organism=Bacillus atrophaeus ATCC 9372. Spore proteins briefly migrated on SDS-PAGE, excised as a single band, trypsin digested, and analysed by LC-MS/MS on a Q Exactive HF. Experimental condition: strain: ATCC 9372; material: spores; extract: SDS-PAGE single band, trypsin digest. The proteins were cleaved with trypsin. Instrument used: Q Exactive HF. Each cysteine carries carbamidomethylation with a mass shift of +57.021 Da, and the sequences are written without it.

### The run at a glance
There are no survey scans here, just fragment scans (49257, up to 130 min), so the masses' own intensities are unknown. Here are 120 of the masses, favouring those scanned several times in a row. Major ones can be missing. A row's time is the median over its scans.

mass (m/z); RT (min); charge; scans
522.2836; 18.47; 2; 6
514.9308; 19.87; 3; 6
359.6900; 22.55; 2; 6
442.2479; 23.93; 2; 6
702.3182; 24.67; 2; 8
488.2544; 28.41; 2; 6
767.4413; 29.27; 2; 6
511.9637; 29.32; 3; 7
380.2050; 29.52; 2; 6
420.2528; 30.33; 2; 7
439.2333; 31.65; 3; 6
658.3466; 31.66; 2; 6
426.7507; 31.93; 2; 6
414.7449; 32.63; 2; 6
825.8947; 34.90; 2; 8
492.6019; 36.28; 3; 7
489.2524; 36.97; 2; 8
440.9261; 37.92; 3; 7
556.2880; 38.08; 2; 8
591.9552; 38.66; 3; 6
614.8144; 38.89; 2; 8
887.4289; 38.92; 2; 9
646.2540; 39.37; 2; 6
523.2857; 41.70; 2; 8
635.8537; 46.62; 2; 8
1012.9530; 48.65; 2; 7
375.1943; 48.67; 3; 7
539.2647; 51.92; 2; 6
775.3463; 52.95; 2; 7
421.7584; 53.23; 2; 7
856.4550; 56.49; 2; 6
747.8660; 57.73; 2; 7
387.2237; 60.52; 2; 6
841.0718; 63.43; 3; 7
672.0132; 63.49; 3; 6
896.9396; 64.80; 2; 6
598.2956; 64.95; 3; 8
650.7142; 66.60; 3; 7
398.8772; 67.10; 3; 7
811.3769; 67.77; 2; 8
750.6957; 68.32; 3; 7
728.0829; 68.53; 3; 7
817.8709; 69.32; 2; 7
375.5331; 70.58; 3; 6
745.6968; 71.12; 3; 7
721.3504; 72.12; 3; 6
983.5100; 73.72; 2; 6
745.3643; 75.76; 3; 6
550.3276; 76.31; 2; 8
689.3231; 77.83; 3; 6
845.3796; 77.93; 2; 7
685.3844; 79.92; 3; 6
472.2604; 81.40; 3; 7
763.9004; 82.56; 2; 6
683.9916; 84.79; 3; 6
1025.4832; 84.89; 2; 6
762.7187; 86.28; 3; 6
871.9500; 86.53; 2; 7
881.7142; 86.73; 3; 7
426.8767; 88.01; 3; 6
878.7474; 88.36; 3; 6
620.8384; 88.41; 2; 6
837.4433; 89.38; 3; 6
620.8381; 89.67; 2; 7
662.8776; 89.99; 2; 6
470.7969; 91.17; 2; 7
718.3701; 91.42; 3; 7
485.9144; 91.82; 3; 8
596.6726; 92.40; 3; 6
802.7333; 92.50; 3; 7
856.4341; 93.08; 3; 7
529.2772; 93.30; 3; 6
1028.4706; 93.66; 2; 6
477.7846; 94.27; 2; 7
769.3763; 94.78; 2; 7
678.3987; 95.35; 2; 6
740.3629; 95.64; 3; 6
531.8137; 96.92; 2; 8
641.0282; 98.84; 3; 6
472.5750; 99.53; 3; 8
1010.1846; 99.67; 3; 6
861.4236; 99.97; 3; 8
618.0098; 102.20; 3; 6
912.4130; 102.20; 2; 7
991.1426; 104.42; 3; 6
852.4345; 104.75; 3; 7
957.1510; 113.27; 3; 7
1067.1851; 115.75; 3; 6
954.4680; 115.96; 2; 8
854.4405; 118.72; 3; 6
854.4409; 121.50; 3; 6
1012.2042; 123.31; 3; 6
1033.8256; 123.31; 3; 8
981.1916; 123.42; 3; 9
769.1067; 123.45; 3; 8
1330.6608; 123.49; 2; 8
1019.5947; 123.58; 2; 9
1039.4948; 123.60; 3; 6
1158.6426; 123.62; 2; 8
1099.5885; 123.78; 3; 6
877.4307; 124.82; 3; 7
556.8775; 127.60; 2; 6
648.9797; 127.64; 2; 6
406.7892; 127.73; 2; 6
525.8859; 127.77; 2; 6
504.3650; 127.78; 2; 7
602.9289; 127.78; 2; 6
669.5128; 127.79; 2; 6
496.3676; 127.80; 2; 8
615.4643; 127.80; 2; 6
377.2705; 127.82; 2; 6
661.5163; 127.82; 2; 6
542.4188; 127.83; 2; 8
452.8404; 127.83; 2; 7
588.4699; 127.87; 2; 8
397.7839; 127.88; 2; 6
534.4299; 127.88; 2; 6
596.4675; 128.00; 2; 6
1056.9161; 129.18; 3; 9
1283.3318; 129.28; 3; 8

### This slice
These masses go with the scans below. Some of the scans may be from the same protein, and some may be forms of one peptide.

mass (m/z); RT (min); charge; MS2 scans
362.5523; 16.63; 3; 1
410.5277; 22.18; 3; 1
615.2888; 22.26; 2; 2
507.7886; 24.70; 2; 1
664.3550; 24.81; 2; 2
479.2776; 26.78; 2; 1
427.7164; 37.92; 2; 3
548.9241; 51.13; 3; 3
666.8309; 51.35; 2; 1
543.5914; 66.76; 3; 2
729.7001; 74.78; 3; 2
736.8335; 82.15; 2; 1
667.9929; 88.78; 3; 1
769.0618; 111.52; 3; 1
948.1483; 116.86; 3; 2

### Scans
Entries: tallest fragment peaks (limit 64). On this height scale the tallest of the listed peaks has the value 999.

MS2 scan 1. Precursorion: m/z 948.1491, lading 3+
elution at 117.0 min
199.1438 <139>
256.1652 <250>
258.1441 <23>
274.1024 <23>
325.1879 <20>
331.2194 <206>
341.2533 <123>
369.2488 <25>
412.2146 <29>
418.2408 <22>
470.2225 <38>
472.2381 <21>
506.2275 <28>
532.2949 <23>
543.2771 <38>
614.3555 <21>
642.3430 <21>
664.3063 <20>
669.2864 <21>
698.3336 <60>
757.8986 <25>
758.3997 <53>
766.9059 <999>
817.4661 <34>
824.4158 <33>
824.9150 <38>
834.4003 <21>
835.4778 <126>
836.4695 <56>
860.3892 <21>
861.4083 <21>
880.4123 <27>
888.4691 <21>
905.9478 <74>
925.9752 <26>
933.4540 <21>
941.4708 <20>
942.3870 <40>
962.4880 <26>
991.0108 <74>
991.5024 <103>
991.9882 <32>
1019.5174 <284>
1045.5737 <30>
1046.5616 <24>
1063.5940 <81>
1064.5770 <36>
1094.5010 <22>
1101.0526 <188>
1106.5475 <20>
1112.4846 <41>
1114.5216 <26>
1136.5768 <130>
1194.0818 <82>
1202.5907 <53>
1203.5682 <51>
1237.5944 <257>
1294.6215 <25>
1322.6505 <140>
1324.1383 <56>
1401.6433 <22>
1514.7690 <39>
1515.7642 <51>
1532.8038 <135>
Best hit: VVGISDAYGGLYDPSGLDIDYLLDRR
ID confidence: 99%
Peak labels: y2 +RR 331.2194, y6 835.4778, y6++ 418.2408, y8 +ID 1063.5940, y8++ 532.2949, y13 1532.8038, y13++ 766.9059, y14++ +D 824.4158, y15++ +Y 905.9478, y16++ +L 962.4880, y17++ +G 991.0108, y18++ +G 1019.5174, y19++ +Y 1101.0526, y20++ +A 1136.5768, y21++ +D 1194.0818, y22++ +S 1237.5944, y24++ +GI 1322.6505, b2 +VV 199.1438, b3 +G 256.1652, b4 +I 369.2488, b7 +SDA 642.3430, y6-H2O 817.4661, y8-H2O 1045.5737, y8-NH3 1046.5616, y13-H2O 1514.7690, y13-NH3 1515.7642, y13-H2O++ 757.8986, y13-NH3++ 758.3997, a4 341.2533, GIS internal 258.1441, SDA internal 274.1024, PSGLD internal 470.2225, y14++ M+1 824.9150

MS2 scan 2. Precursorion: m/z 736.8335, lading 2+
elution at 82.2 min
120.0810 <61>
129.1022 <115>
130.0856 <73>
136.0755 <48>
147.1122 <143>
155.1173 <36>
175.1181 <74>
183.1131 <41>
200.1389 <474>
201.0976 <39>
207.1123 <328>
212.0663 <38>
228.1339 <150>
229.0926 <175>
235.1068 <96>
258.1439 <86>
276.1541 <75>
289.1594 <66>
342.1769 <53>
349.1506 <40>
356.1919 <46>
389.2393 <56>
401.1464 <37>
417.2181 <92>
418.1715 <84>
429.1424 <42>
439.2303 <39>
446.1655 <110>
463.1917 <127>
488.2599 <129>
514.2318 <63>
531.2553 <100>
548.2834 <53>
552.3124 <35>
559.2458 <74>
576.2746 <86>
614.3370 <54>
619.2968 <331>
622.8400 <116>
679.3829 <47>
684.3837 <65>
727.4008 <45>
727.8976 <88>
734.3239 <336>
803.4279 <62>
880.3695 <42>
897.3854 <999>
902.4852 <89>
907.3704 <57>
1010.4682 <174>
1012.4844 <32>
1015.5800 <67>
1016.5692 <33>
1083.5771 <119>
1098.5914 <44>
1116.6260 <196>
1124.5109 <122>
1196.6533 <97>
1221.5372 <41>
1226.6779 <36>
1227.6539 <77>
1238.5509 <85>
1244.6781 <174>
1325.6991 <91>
Best hit: SFNNIYDMAQNR
ID confidence: 99%
Peak labels: y1 +R 175.1181, y2 +N 289.1594, y3 +Q 417.2181, y4 +A 488.2599, y5 +M 619.2968, y6 +D 734.3239, y7 +Y 897.3854, y8 +I 1010.4682, y9 +N 1124.5109, y10 +N 1238.5509, b2 +SF 235.1068, b3 +N 349.1506, b4 +N 463.1917, b5 +I 576.2746, y10-NH3 1221.5372, b4-NH3 446.1655, b5-NH3 559.2458, a2 207.1123, a5 548.2834, NN-CO internal 201.0976, NN internal 229.0926, NNI internal 342.1769, imm F 120.0810, imm Y 136.0755
Probably mixed in: NIQTIVREELEK, charge 2, m/z 736.41; its peaks: y1 147.1122, b2 228.1339, y2 276.1541, b3 356.1919, y3 389.2393, y6 803.4279, y7 902.4852, y8 1015.5800, b9 1083.5771, y9 1116.6260, b10 1196.6533, y10 1244.6781, b11 1325.6991

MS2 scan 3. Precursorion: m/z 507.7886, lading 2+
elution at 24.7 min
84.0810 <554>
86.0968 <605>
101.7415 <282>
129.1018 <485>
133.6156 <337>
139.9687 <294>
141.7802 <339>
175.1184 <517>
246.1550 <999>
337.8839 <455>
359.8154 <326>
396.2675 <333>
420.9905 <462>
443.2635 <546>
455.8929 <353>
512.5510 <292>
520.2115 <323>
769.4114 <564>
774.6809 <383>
Best hit: KGIDLQNAR
ID confidence: 35%
Peak labels: y1 +R 175.1184, y2 +A 246.1550, b7 769.4114, imm K-NH3 84.0810, imm L/I 86.0968

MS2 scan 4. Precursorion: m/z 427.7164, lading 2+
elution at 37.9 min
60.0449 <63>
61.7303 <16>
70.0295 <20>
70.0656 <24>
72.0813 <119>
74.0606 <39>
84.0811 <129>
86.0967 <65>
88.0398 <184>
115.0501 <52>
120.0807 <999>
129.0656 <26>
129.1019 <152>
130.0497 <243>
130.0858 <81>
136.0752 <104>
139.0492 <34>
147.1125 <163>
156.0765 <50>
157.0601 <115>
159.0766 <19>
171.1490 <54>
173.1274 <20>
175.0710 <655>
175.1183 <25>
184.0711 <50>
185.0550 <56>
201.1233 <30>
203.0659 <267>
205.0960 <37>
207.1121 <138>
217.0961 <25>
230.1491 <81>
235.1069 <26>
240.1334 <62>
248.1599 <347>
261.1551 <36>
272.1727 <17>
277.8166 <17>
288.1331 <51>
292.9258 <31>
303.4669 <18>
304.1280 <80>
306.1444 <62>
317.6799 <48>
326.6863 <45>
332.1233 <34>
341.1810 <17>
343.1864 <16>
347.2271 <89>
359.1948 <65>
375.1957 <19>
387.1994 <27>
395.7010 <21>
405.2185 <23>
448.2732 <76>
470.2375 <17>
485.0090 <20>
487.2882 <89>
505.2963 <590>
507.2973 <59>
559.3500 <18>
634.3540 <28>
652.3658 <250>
Best hit: DSFGTVTK
ID confidence: 99%
Peak labels: y1 +K 147.1125, y2 +T 248.1599, y3 +V 347.2271, y4 +T 448.2732, y5 +G 505.2963, y6 +F 652.3658, y6++ 326.6863, b2 +DS 203.0659, y1-H2O 129.1019, y1-NH3 130.0858, y2-H2O 230.1491, y5-H2O 487.2882, y6-H2O 634.3540, y6-H2O++ 317.6799, b2-H2O 185.0550, b3-H2O 332.1233, a1 88.0398, a2 175.0710, GT internal 159.0766, TV-CO internal 173.1274, TV internal 201.1233, FG internal 205.0960, SF-CO internal 207.1121, SF-H2O internal 217.0961, SF internal 235.1069, FGT-H2O internal 288.1331, FGT internal 306.1444, GTVT internal 359.1948, imm S 60.0449, imm V 72.0813, imm T 74.0606, imm K-NH3 84.0811, imm F 120.0807

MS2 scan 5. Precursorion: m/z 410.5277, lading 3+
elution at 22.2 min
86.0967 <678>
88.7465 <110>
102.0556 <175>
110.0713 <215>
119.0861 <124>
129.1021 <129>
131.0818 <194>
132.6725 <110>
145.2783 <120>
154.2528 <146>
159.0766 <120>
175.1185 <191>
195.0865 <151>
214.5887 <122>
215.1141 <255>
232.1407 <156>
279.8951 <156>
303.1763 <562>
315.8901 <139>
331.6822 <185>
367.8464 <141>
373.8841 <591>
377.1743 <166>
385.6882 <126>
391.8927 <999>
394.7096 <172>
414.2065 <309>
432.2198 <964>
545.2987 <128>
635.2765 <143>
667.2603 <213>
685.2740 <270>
Best hit: SAGHMNSLEAGR
ID confidence: 99%
Peak labels: y1 +R 175.1185, y2 +G 232.1407, y3 +A 303.1763, y4 +E 432.2198, y5 +L 545.2987, b2 +SA 159.0766, b7 685.2740, y2-NH3 215.1141, y4-H2O 414.2065, b7-H2O 667.2603, a2 131.0818, GH internal 195.0865, imm L/I 86.0967, imm E 102.0556, imm H 110.0713

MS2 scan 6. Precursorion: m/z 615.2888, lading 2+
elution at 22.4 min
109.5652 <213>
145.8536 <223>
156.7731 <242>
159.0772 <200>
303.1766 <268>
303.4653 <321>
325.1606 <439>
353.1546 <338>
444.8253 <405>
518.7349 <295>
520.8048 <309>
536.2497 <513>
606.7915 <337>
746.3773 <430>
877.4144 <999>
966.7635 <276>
Best hit: SAGHMNSLEAGR
ID confidence: 90%
Peak labels: y3 +AGR 303.1766, y7 746.3773, y8 +M 877.4144, y10++ +GH 536.2497, b2 +SA 159.0772, b4 +GH 353.1546, a4 325.1606

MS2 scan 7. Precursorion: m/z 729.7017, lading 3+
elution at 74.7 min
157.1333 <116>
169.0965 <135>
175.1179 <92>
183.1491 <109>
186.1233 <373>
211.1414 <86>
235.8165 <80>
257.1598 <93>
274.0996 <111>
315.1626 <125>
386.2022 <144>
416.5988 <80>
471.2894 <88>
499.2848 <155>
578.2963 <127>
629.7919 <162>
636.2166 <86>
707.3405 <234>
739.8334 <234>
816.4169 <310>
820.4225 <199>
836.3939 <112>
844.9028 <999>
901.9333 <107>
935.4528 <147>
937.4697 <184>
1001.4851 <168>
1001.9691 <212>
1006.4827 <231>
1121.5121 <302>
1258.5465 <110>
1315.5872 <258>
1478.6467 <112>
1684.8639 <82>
Best hit: GKEALPIYGHDADIEQFQR
ID confidence: 99%
Peak labels: y1 +R 175.1179, y4 +QFQ 578.2963, y5 +E 707.3405, y6 +I 820.4225, y7 +D 935.4528, y8 +A 1006.4827, y9 +D 1121.5121, y10++ +H 629.7919, y11 +G 1315.5872, y12 +Y 1478.6467, y12++ 739.8334, y14++ +PI 844.9028, y17++ +EAL 1001.4851, b2 +GK 186.1233, b3 +E 315.1626, b4 +A 386.2022, b5 +L 499.2848, y14-NH3++ 836.3939, b2-NH3 169.0965, a5 471.2894, LP-CO internal 183.1491, LP internal 211.1414

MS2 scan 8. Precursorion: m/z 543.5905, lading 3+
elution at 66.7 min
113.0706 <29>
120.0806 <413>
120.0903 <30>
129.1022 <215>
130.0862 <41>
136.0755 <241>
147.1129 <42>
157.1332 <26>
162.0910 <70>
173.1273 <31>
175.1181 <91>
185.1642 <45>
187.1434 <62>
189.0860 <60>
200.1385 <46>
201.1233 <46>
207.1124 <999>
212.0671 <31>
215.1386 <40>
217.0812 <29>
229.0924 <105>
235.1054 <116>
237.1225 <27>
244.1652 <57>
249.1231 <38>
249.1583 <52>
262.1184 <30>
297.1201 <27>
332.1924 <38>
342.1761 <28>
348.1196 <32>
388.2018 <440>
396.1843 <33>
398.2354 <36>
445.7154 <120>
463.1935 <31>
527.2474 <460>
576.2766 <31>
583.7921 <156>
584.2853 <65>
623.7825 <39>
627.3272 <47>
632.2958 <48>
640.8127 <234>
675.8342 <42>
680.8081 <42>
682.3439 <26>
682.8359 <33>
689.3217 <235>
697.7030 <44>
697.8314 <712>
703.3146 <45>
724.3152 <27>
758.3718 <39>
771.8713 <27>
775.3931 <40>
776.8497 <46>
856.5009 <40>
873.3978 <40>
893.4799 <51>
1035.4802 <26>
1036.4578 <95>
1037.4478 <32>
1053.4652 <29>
Relative to scan 2, this peptide measures about 156.10 Da heavier. Shared peaks include that scan's b2, b4, b5 and y1. Shifted by that mass: scan 2's y5 to 775.3931 (y6 here).
Best hit: SFNNIYDMAQNRR
ID confidence: 99%
Peak labels: y1 +R 175.1181, y6 775.3931, y6++ 388.2018, y7++ +D 445.7154, y8++ +Y 527.2474, y9++ +I 583.7921, y10++ +N 640.8127, y11++ +N 697.8314, b2 +SF 235.1054, b4 +NN 463.1935, b5 +I 576.2766, y5-NH3 627.3272, y6-NH3 758.3718, y7-NH3 873.3978, y8-H2O 1035.4802, y8-NH3 1036.4578, y10-NH3++ 632.2958, y11-NH3++ 689.3217, a2 207.1124, NN internal 229.0924, FN internal 262.1184, NNI internal 342.1761, imm F 120.0806, imm Y 136.0755

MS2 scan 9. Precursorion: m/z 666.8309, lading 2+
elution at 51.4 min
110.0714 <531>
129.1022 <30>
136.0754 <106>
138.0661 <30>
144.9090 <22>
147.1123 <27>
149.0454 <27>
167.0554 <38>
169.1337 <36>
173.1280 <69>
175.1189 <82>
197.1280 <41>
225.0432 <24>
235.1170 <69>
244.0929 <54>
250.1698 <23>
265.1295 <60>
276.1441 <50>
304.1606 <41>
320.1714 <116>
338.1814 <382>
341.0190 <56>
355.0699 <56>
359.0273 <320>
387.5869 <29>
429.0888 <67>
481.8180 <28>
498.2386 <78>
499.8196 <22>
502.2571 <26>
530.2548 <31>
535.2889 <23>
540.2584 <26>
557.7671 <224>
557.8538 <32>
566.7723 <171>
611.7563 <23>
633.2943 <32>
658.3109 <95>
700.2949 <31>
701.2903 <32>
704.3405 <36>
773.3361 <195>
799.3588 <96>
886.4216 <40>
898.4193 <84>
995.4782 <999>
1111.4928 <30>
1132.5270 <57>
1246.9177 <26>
Best hit: TVHPVVCYAMR
ID confidence: 99%
Peak labels: y1 +R 175.1189, y4 +YAM 540.2584, y5 +C 700.2949, y6 +V 799.3588, y7 +V 898.4193, y8 +P 995.4782, y8++ 498.2386, y9 +H 1132.5270, y9++ 566.7723, b3 +TVH 338.1814, b3-H2O 320.1714, a2 173.1280, p-NH3++ 658.3109, PV-CO internal 169.1337, PV internal 197.1280, HP internal 235.1170, imm H 110.0714, imm Y 136.0754

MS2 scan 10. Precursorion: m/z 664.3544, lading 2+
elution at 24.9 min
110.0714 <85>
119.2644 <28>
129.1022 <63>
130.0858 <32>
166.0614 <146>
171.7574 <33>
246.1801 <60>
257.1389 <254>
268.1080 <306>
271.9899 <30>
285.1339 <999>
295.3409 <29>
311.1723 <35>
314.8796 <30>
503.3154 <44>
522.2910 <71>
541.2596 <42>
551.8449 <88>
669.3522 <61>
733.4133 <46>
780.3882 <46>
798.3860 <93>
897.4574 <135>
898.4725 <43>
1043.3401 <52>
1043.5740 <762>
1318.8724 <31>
Best hit: FHPNVTEKEVK
ID confidence: 90%
Peak labels: y2 +VK 246.1801, y4 +KE 503.3154, y6 +TE 733.4133, y9 +PNV 1043.5740, y9++ 522.2910, b2 +FH 285.1339, y1-H2O 129.1022, y1-NH3 130.0858, a2 257.1389, PNV internal 311.1723, PNVTE internal 541.2596, PNVTEK internal 669.3522, imm H 110.0714

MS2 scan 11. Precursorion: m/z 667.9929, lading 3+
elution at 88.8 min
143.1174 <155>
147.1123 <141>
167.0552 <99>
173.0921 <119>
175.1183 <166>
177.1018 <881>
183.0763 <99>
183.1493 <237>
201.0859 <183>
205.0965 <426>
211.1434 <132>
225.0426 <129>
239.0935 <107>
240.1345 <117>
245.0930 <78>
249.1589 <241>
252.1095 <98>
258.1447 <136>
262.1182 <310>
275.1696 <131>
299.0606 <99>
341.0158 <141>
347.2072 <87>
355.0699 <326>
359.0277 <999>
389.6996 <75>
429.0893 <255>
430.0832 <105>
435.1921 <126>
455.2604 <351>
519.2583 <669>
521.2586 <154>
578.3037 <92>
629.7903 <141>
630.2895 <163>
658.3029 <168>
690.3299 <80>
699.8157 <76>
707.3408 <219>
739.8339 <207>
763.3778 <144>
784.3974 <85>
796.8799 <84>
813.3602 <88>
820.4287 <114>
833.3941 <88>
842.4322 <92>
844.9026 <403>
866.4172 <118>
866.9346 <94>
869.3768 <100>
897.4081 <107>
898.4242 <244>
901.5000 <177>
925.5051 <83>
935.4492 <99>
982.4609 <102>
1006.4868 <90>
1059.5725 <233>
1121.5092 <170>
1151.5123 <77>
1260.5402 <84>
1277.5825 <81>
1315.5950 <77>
Against scan 7, this peptide measures about 185.13 Da lighter. Recurring here: scan 7's y6, y7, y8, y9, y10++, y11, y12++ and y14++.
Best hit: EALPIYGHDADIEQFQR
ID confidence: 99%
Peak labels: y1 +R 175.1183, y4 +QFQ 578.3037, y5 +E 707.3408, y6 +I 820.4287, y7 +D 935.4492, y8 +A 1006.4868, y9 +D 1121.5092, y10++ +H 629.7903, y11 +G 1315.5950, y11++ 658.3029, y12++ +Y 739.8339, y14++ +PI 844.9026, b2 +EA 201.0859, b2-H2O 183.0763, a2 173.0921, y10++ M+1 630.2895

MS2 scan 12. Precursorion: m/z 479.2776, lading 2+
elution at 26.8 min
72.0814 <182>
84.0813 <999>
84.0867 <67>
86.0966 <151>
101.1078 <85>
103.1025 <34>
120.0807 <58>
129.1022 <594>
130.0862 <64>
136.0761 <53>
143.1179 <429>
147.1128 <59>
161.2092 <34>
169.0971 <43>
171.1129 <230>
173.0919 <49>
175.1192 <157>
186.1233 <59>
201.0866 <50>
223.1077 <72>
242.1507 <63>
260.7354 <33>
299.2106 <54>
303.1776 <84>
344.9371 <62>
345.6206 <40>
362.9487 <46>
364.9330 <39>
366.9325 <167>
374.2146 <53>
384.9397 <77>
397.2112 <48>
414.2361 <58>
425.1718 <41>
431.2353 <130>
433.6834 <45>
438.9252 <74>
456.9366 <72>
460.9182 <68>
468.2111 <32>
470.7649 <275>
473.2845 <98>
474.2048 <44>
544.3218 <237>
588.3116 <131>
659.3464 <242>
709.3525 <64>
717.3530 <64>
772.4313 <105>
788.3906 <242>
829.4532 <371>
Best hit: KGIDIQGAR
ID confidence: 99%
Peak labels: y1 +R 175.1192, y3 +GA 303.1776, y4 +Q 431.2353, y5 +I 544.3218, y6 +D 659.3464, y7 +I 772.4313, y8 +G 829.4532, b2 +KG 186.1233, b3 +I 299.2106, b4 +D 414.2361, b2-NH3 169.0971, b4-NH3 397.2112, a1 101.1078, p-NH3++ 470.7649, imm K-NH3 84.0813, imm L/I 86.0966
Probably mixed in: AVAEDVAQR, charge 2, m/z 479.75; its peaks: b2 171.1129, b3 242.1507, y3 374.2146, y4 473.2845, y5 588.3116, y6 717.3530, y7 788.3906

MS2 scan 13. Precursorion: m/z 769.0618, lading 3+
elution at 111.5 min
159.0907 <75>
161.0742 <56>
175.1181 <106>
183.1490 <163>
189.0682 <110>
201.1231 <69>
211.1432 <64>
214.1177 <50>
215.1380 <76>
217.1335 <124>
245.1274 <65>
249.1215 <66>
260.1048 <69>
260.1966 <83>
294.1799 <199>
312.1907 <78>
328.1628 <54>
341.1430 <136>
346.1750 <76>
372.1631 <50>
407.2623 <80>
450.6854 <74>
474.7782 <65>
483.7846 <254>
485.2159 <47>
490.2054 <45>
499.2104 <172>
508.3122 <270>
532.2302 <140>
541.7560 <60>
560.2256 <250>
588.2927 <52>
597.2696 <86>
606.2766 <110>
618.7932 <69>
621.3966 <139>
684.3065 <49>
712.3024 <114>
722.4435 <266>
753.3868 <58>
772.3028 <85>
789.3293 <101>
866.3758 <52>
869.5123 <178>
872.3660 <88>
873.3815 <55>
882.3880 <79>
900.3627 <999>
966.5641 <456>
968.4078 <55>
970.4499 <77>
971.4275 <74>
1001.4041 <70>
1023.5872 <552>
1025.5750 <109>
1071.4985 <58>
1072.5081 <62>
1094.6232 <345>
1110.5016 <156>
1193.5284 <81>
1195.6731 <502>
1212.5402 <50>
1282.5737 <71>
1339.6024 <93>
Best hit: GMAYHPDQPLTAGPFTITFLK
ID confidence: 99%
Peak labels: y2 +LK 260.1966, y3 +F 407.2623, y4 +T 508.3122, y5 +I 621.3966, y6 +T 722.4435, y7 +F 869.5123, y8 +P 966.5641, y8++ 483.7846, y9 +G 1023.5872, y10 +A 1094.6232, y11 +T 1195.6731, b2 +GM 189.0682, b3 +A 260.1048, b5 +YH 560.2256, b7 +PD 772.3028, b8 +Q 900.3627, b8++ 450.6854, b9++ +P 499.2104, b10 +L 1110.5016, b11++ +T 606.2766, b12 +A 1282.5737, b13 +G 1339.6024, y8-H2O++ 474.7782, b9-H2O++ 490.2054, b11-H2O 1193.5284, b11-H2O++ 597.2696, a2 161.0742, a5 532.2302, a8 872.3660, PL-CO internal 183.1490, PL internal 211.1432, LT internal 215.1380, PF-CO internal 217.1335, PF internal 245.1274, FT internal 249.1215, PLT-H2O internal 294.1799, PLT internal 312.1907, PFT-H2O internal 328.1628, PDQ internal 341.1430, PFT internal 346.1750, AYH internal 372.1631

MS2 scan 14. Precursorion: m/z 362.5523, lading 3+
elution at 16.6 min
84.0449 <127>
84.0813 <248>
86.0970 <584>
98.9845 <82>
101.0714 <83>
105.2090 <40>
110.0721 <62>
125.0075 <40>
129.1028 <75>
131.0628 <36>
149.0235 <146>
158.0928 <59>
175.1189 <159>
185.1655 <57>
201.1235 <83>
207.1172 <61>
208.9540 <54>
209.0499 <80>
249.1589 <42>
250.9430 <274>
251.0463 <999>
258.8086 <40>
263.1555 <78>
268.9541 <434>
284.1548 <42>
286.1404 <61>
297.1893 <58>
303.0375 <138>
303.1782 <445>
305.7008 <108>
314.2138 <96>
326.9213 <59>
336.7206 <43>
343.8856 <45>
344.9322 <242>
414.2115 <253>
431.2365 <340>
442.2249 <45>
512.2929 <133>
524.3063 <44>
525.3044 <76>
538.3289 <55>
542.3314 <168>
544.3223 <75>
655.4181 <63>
Relative to scan 12, this peptide measures about 128.09 Da heavier. Shared peaks include that scan's y1, y3, y4 and y5. Moved by the same mass: scan 12's b4 to 542.3314 (b5 here).
Best hit: KKGIDIQGAR
ID confidence: 99%
Peak labels: y1 +R 175.1189, y3 +GA 303.1782, y4 +Q 431.2365, y5 +I 544.3223, b2++ +KK 129.1028, b5 +GID 542.3314, b6 +I 655.4181, y1-NH3 158.0928, y4-NH3 414.2115, b3-NH3 297.1893, b5-NH3 525.3044, b5-NH3++ 263.1555, GID internal 286.1404, imm Q-NH3 84.0449, imm K-NH3 84.0813, imm L/I 86.0970, imm Q 101.0714

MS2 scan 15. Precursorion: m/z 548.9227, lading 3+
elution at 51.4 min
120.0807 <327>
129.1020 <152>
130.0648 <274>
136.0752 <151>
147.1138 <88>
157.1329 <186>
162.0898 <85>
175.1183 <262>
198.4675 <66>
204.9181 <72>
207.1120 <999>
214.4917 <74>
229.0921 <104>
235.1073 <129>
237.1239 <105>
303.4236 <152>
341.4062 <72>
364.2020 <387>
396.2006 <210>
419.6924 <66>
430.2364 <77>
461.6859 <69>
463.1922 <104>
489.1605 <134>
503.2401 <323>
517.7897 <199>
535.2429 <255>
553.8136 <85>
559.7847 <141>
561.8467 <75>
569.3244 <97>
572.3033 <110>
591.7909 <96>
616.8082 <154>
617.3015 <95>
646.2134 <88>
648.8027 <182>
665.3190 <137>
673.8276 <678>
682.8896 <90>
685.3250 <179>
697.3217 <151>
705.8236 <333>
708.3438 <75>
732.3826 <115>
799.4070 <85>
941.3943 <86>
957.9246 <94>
Relative to scan 8, the neutral mass is about 16.00 Da heavier. Recurring here: scan 8's b2, b4 and y1. Shifted by that mass, divided by the ion's charge: scan 8's y6++ to 396.2006, y8++ to 535.2429, y9++ to 591.7909, y10++ to 648.8027, y11++ to 705.8236.
Best hit: SFNNIYDM[Oxidation]AQNRR
ID confidence: 99%
Peak labels: y1 +R 175.1183, y6++ 396.2006, y8++ +YD 535.2429, y9++ +I 591.7909, y10++ +N 648.8027, y11++ +N 705.8236, b2 +SF 235.1073, b4 +NN 463.1922, y6-CH4SO++ 364.2020, y9-CH4SO++ 559.7847, y10-CH4SO++ 616.8082, y11-CH4SO++ 673.8276, y11-NH3++ 697.3217, a2 207.1120, imm F 120.0807, imm Y 136.0752

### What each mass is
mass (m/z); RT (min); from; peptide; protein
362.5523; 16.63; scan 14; KKGIDIQGAR; Glutamate dehydrogenase (A0ABM5LXZ8)
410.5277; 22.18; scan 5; SAGHMNSLEAGR; Metal-dependent hydrolase (A0ABM5LUJ9)
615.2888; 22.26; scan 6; SAGHMNSLEAGR; Metal-dependent hydrolase (A0ABM5LUJ9)
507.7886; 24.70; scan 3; KGIDLQNAR (only a guess); a variant or close relative of Glutamate dehydrogenase (A0ABM5LXZ8), if the peptide is right
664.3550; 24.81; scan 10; FHPNVTEKEVK; Glutamate dehydrogenase (A0ABM5LXZ8)
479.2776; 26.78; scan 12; KGIDIQGAR; Glutamate dehydrogenase (A0ABM5LXZ8)
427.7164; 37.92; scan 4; DSFGTVTK; Glutamate dehydrogenase (A0ABM5LXZ8)
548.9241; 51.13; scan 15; SFNNIYDM[Oxidation]AQNRR; Glutamate dehydrogenase (A0ABM5LXZ8)
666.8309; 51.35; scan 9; TVHPVVCYAMR; Metal-dependent hydrolase (A0ABM5LUJ9)
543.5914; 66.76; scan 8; SFNNIYDMAQNRR; Glutamate dehydrogenase (A0ABM5LXZ8)
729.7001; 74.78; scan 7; GKEALPIYGHDADIEQFQR; Metal-dependent hydrolase (A0ABM5LUJ9)
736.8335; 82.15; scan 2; SFNNIYDMAQNR; Glutamate dehydrogenase (A0ABM5LXZ8)
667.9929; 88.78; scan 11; EALPIYGHDADIEQFQR; Metal-dependent hydrolase (A0ABM5LUJ9)
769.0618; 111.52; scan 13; GMAYHPDQPLTAGPFTITFLK; Metal-dependent hydrolase (A0ABM5LUJ9)
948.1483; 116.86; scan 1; VVGISDAYGGLYDPSGLDIDYLLDRR; Glutamate dehydrogenase (A0ABM5LXZ8)

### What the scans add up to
- Scans 1, 2, 4, 8, 10, 12, 14 and 15: 7 peptides of Glutamate dehydrogenase (BATR1942_09360, A0ABM5LXZ8). These scans cover residues 85-95, 214-223, 247-280 and 387-399 of its 424 residues. Scan 3 may belong here too.
- Scans 5, 6, 7, 9, 11 and 13: 5 peptides of Metal-dependent hydrolase (BATR1942_02730, A0ABM5LUJ9). These scans cover residues 84-102, 111-142 and 186-197 of its 244 residues.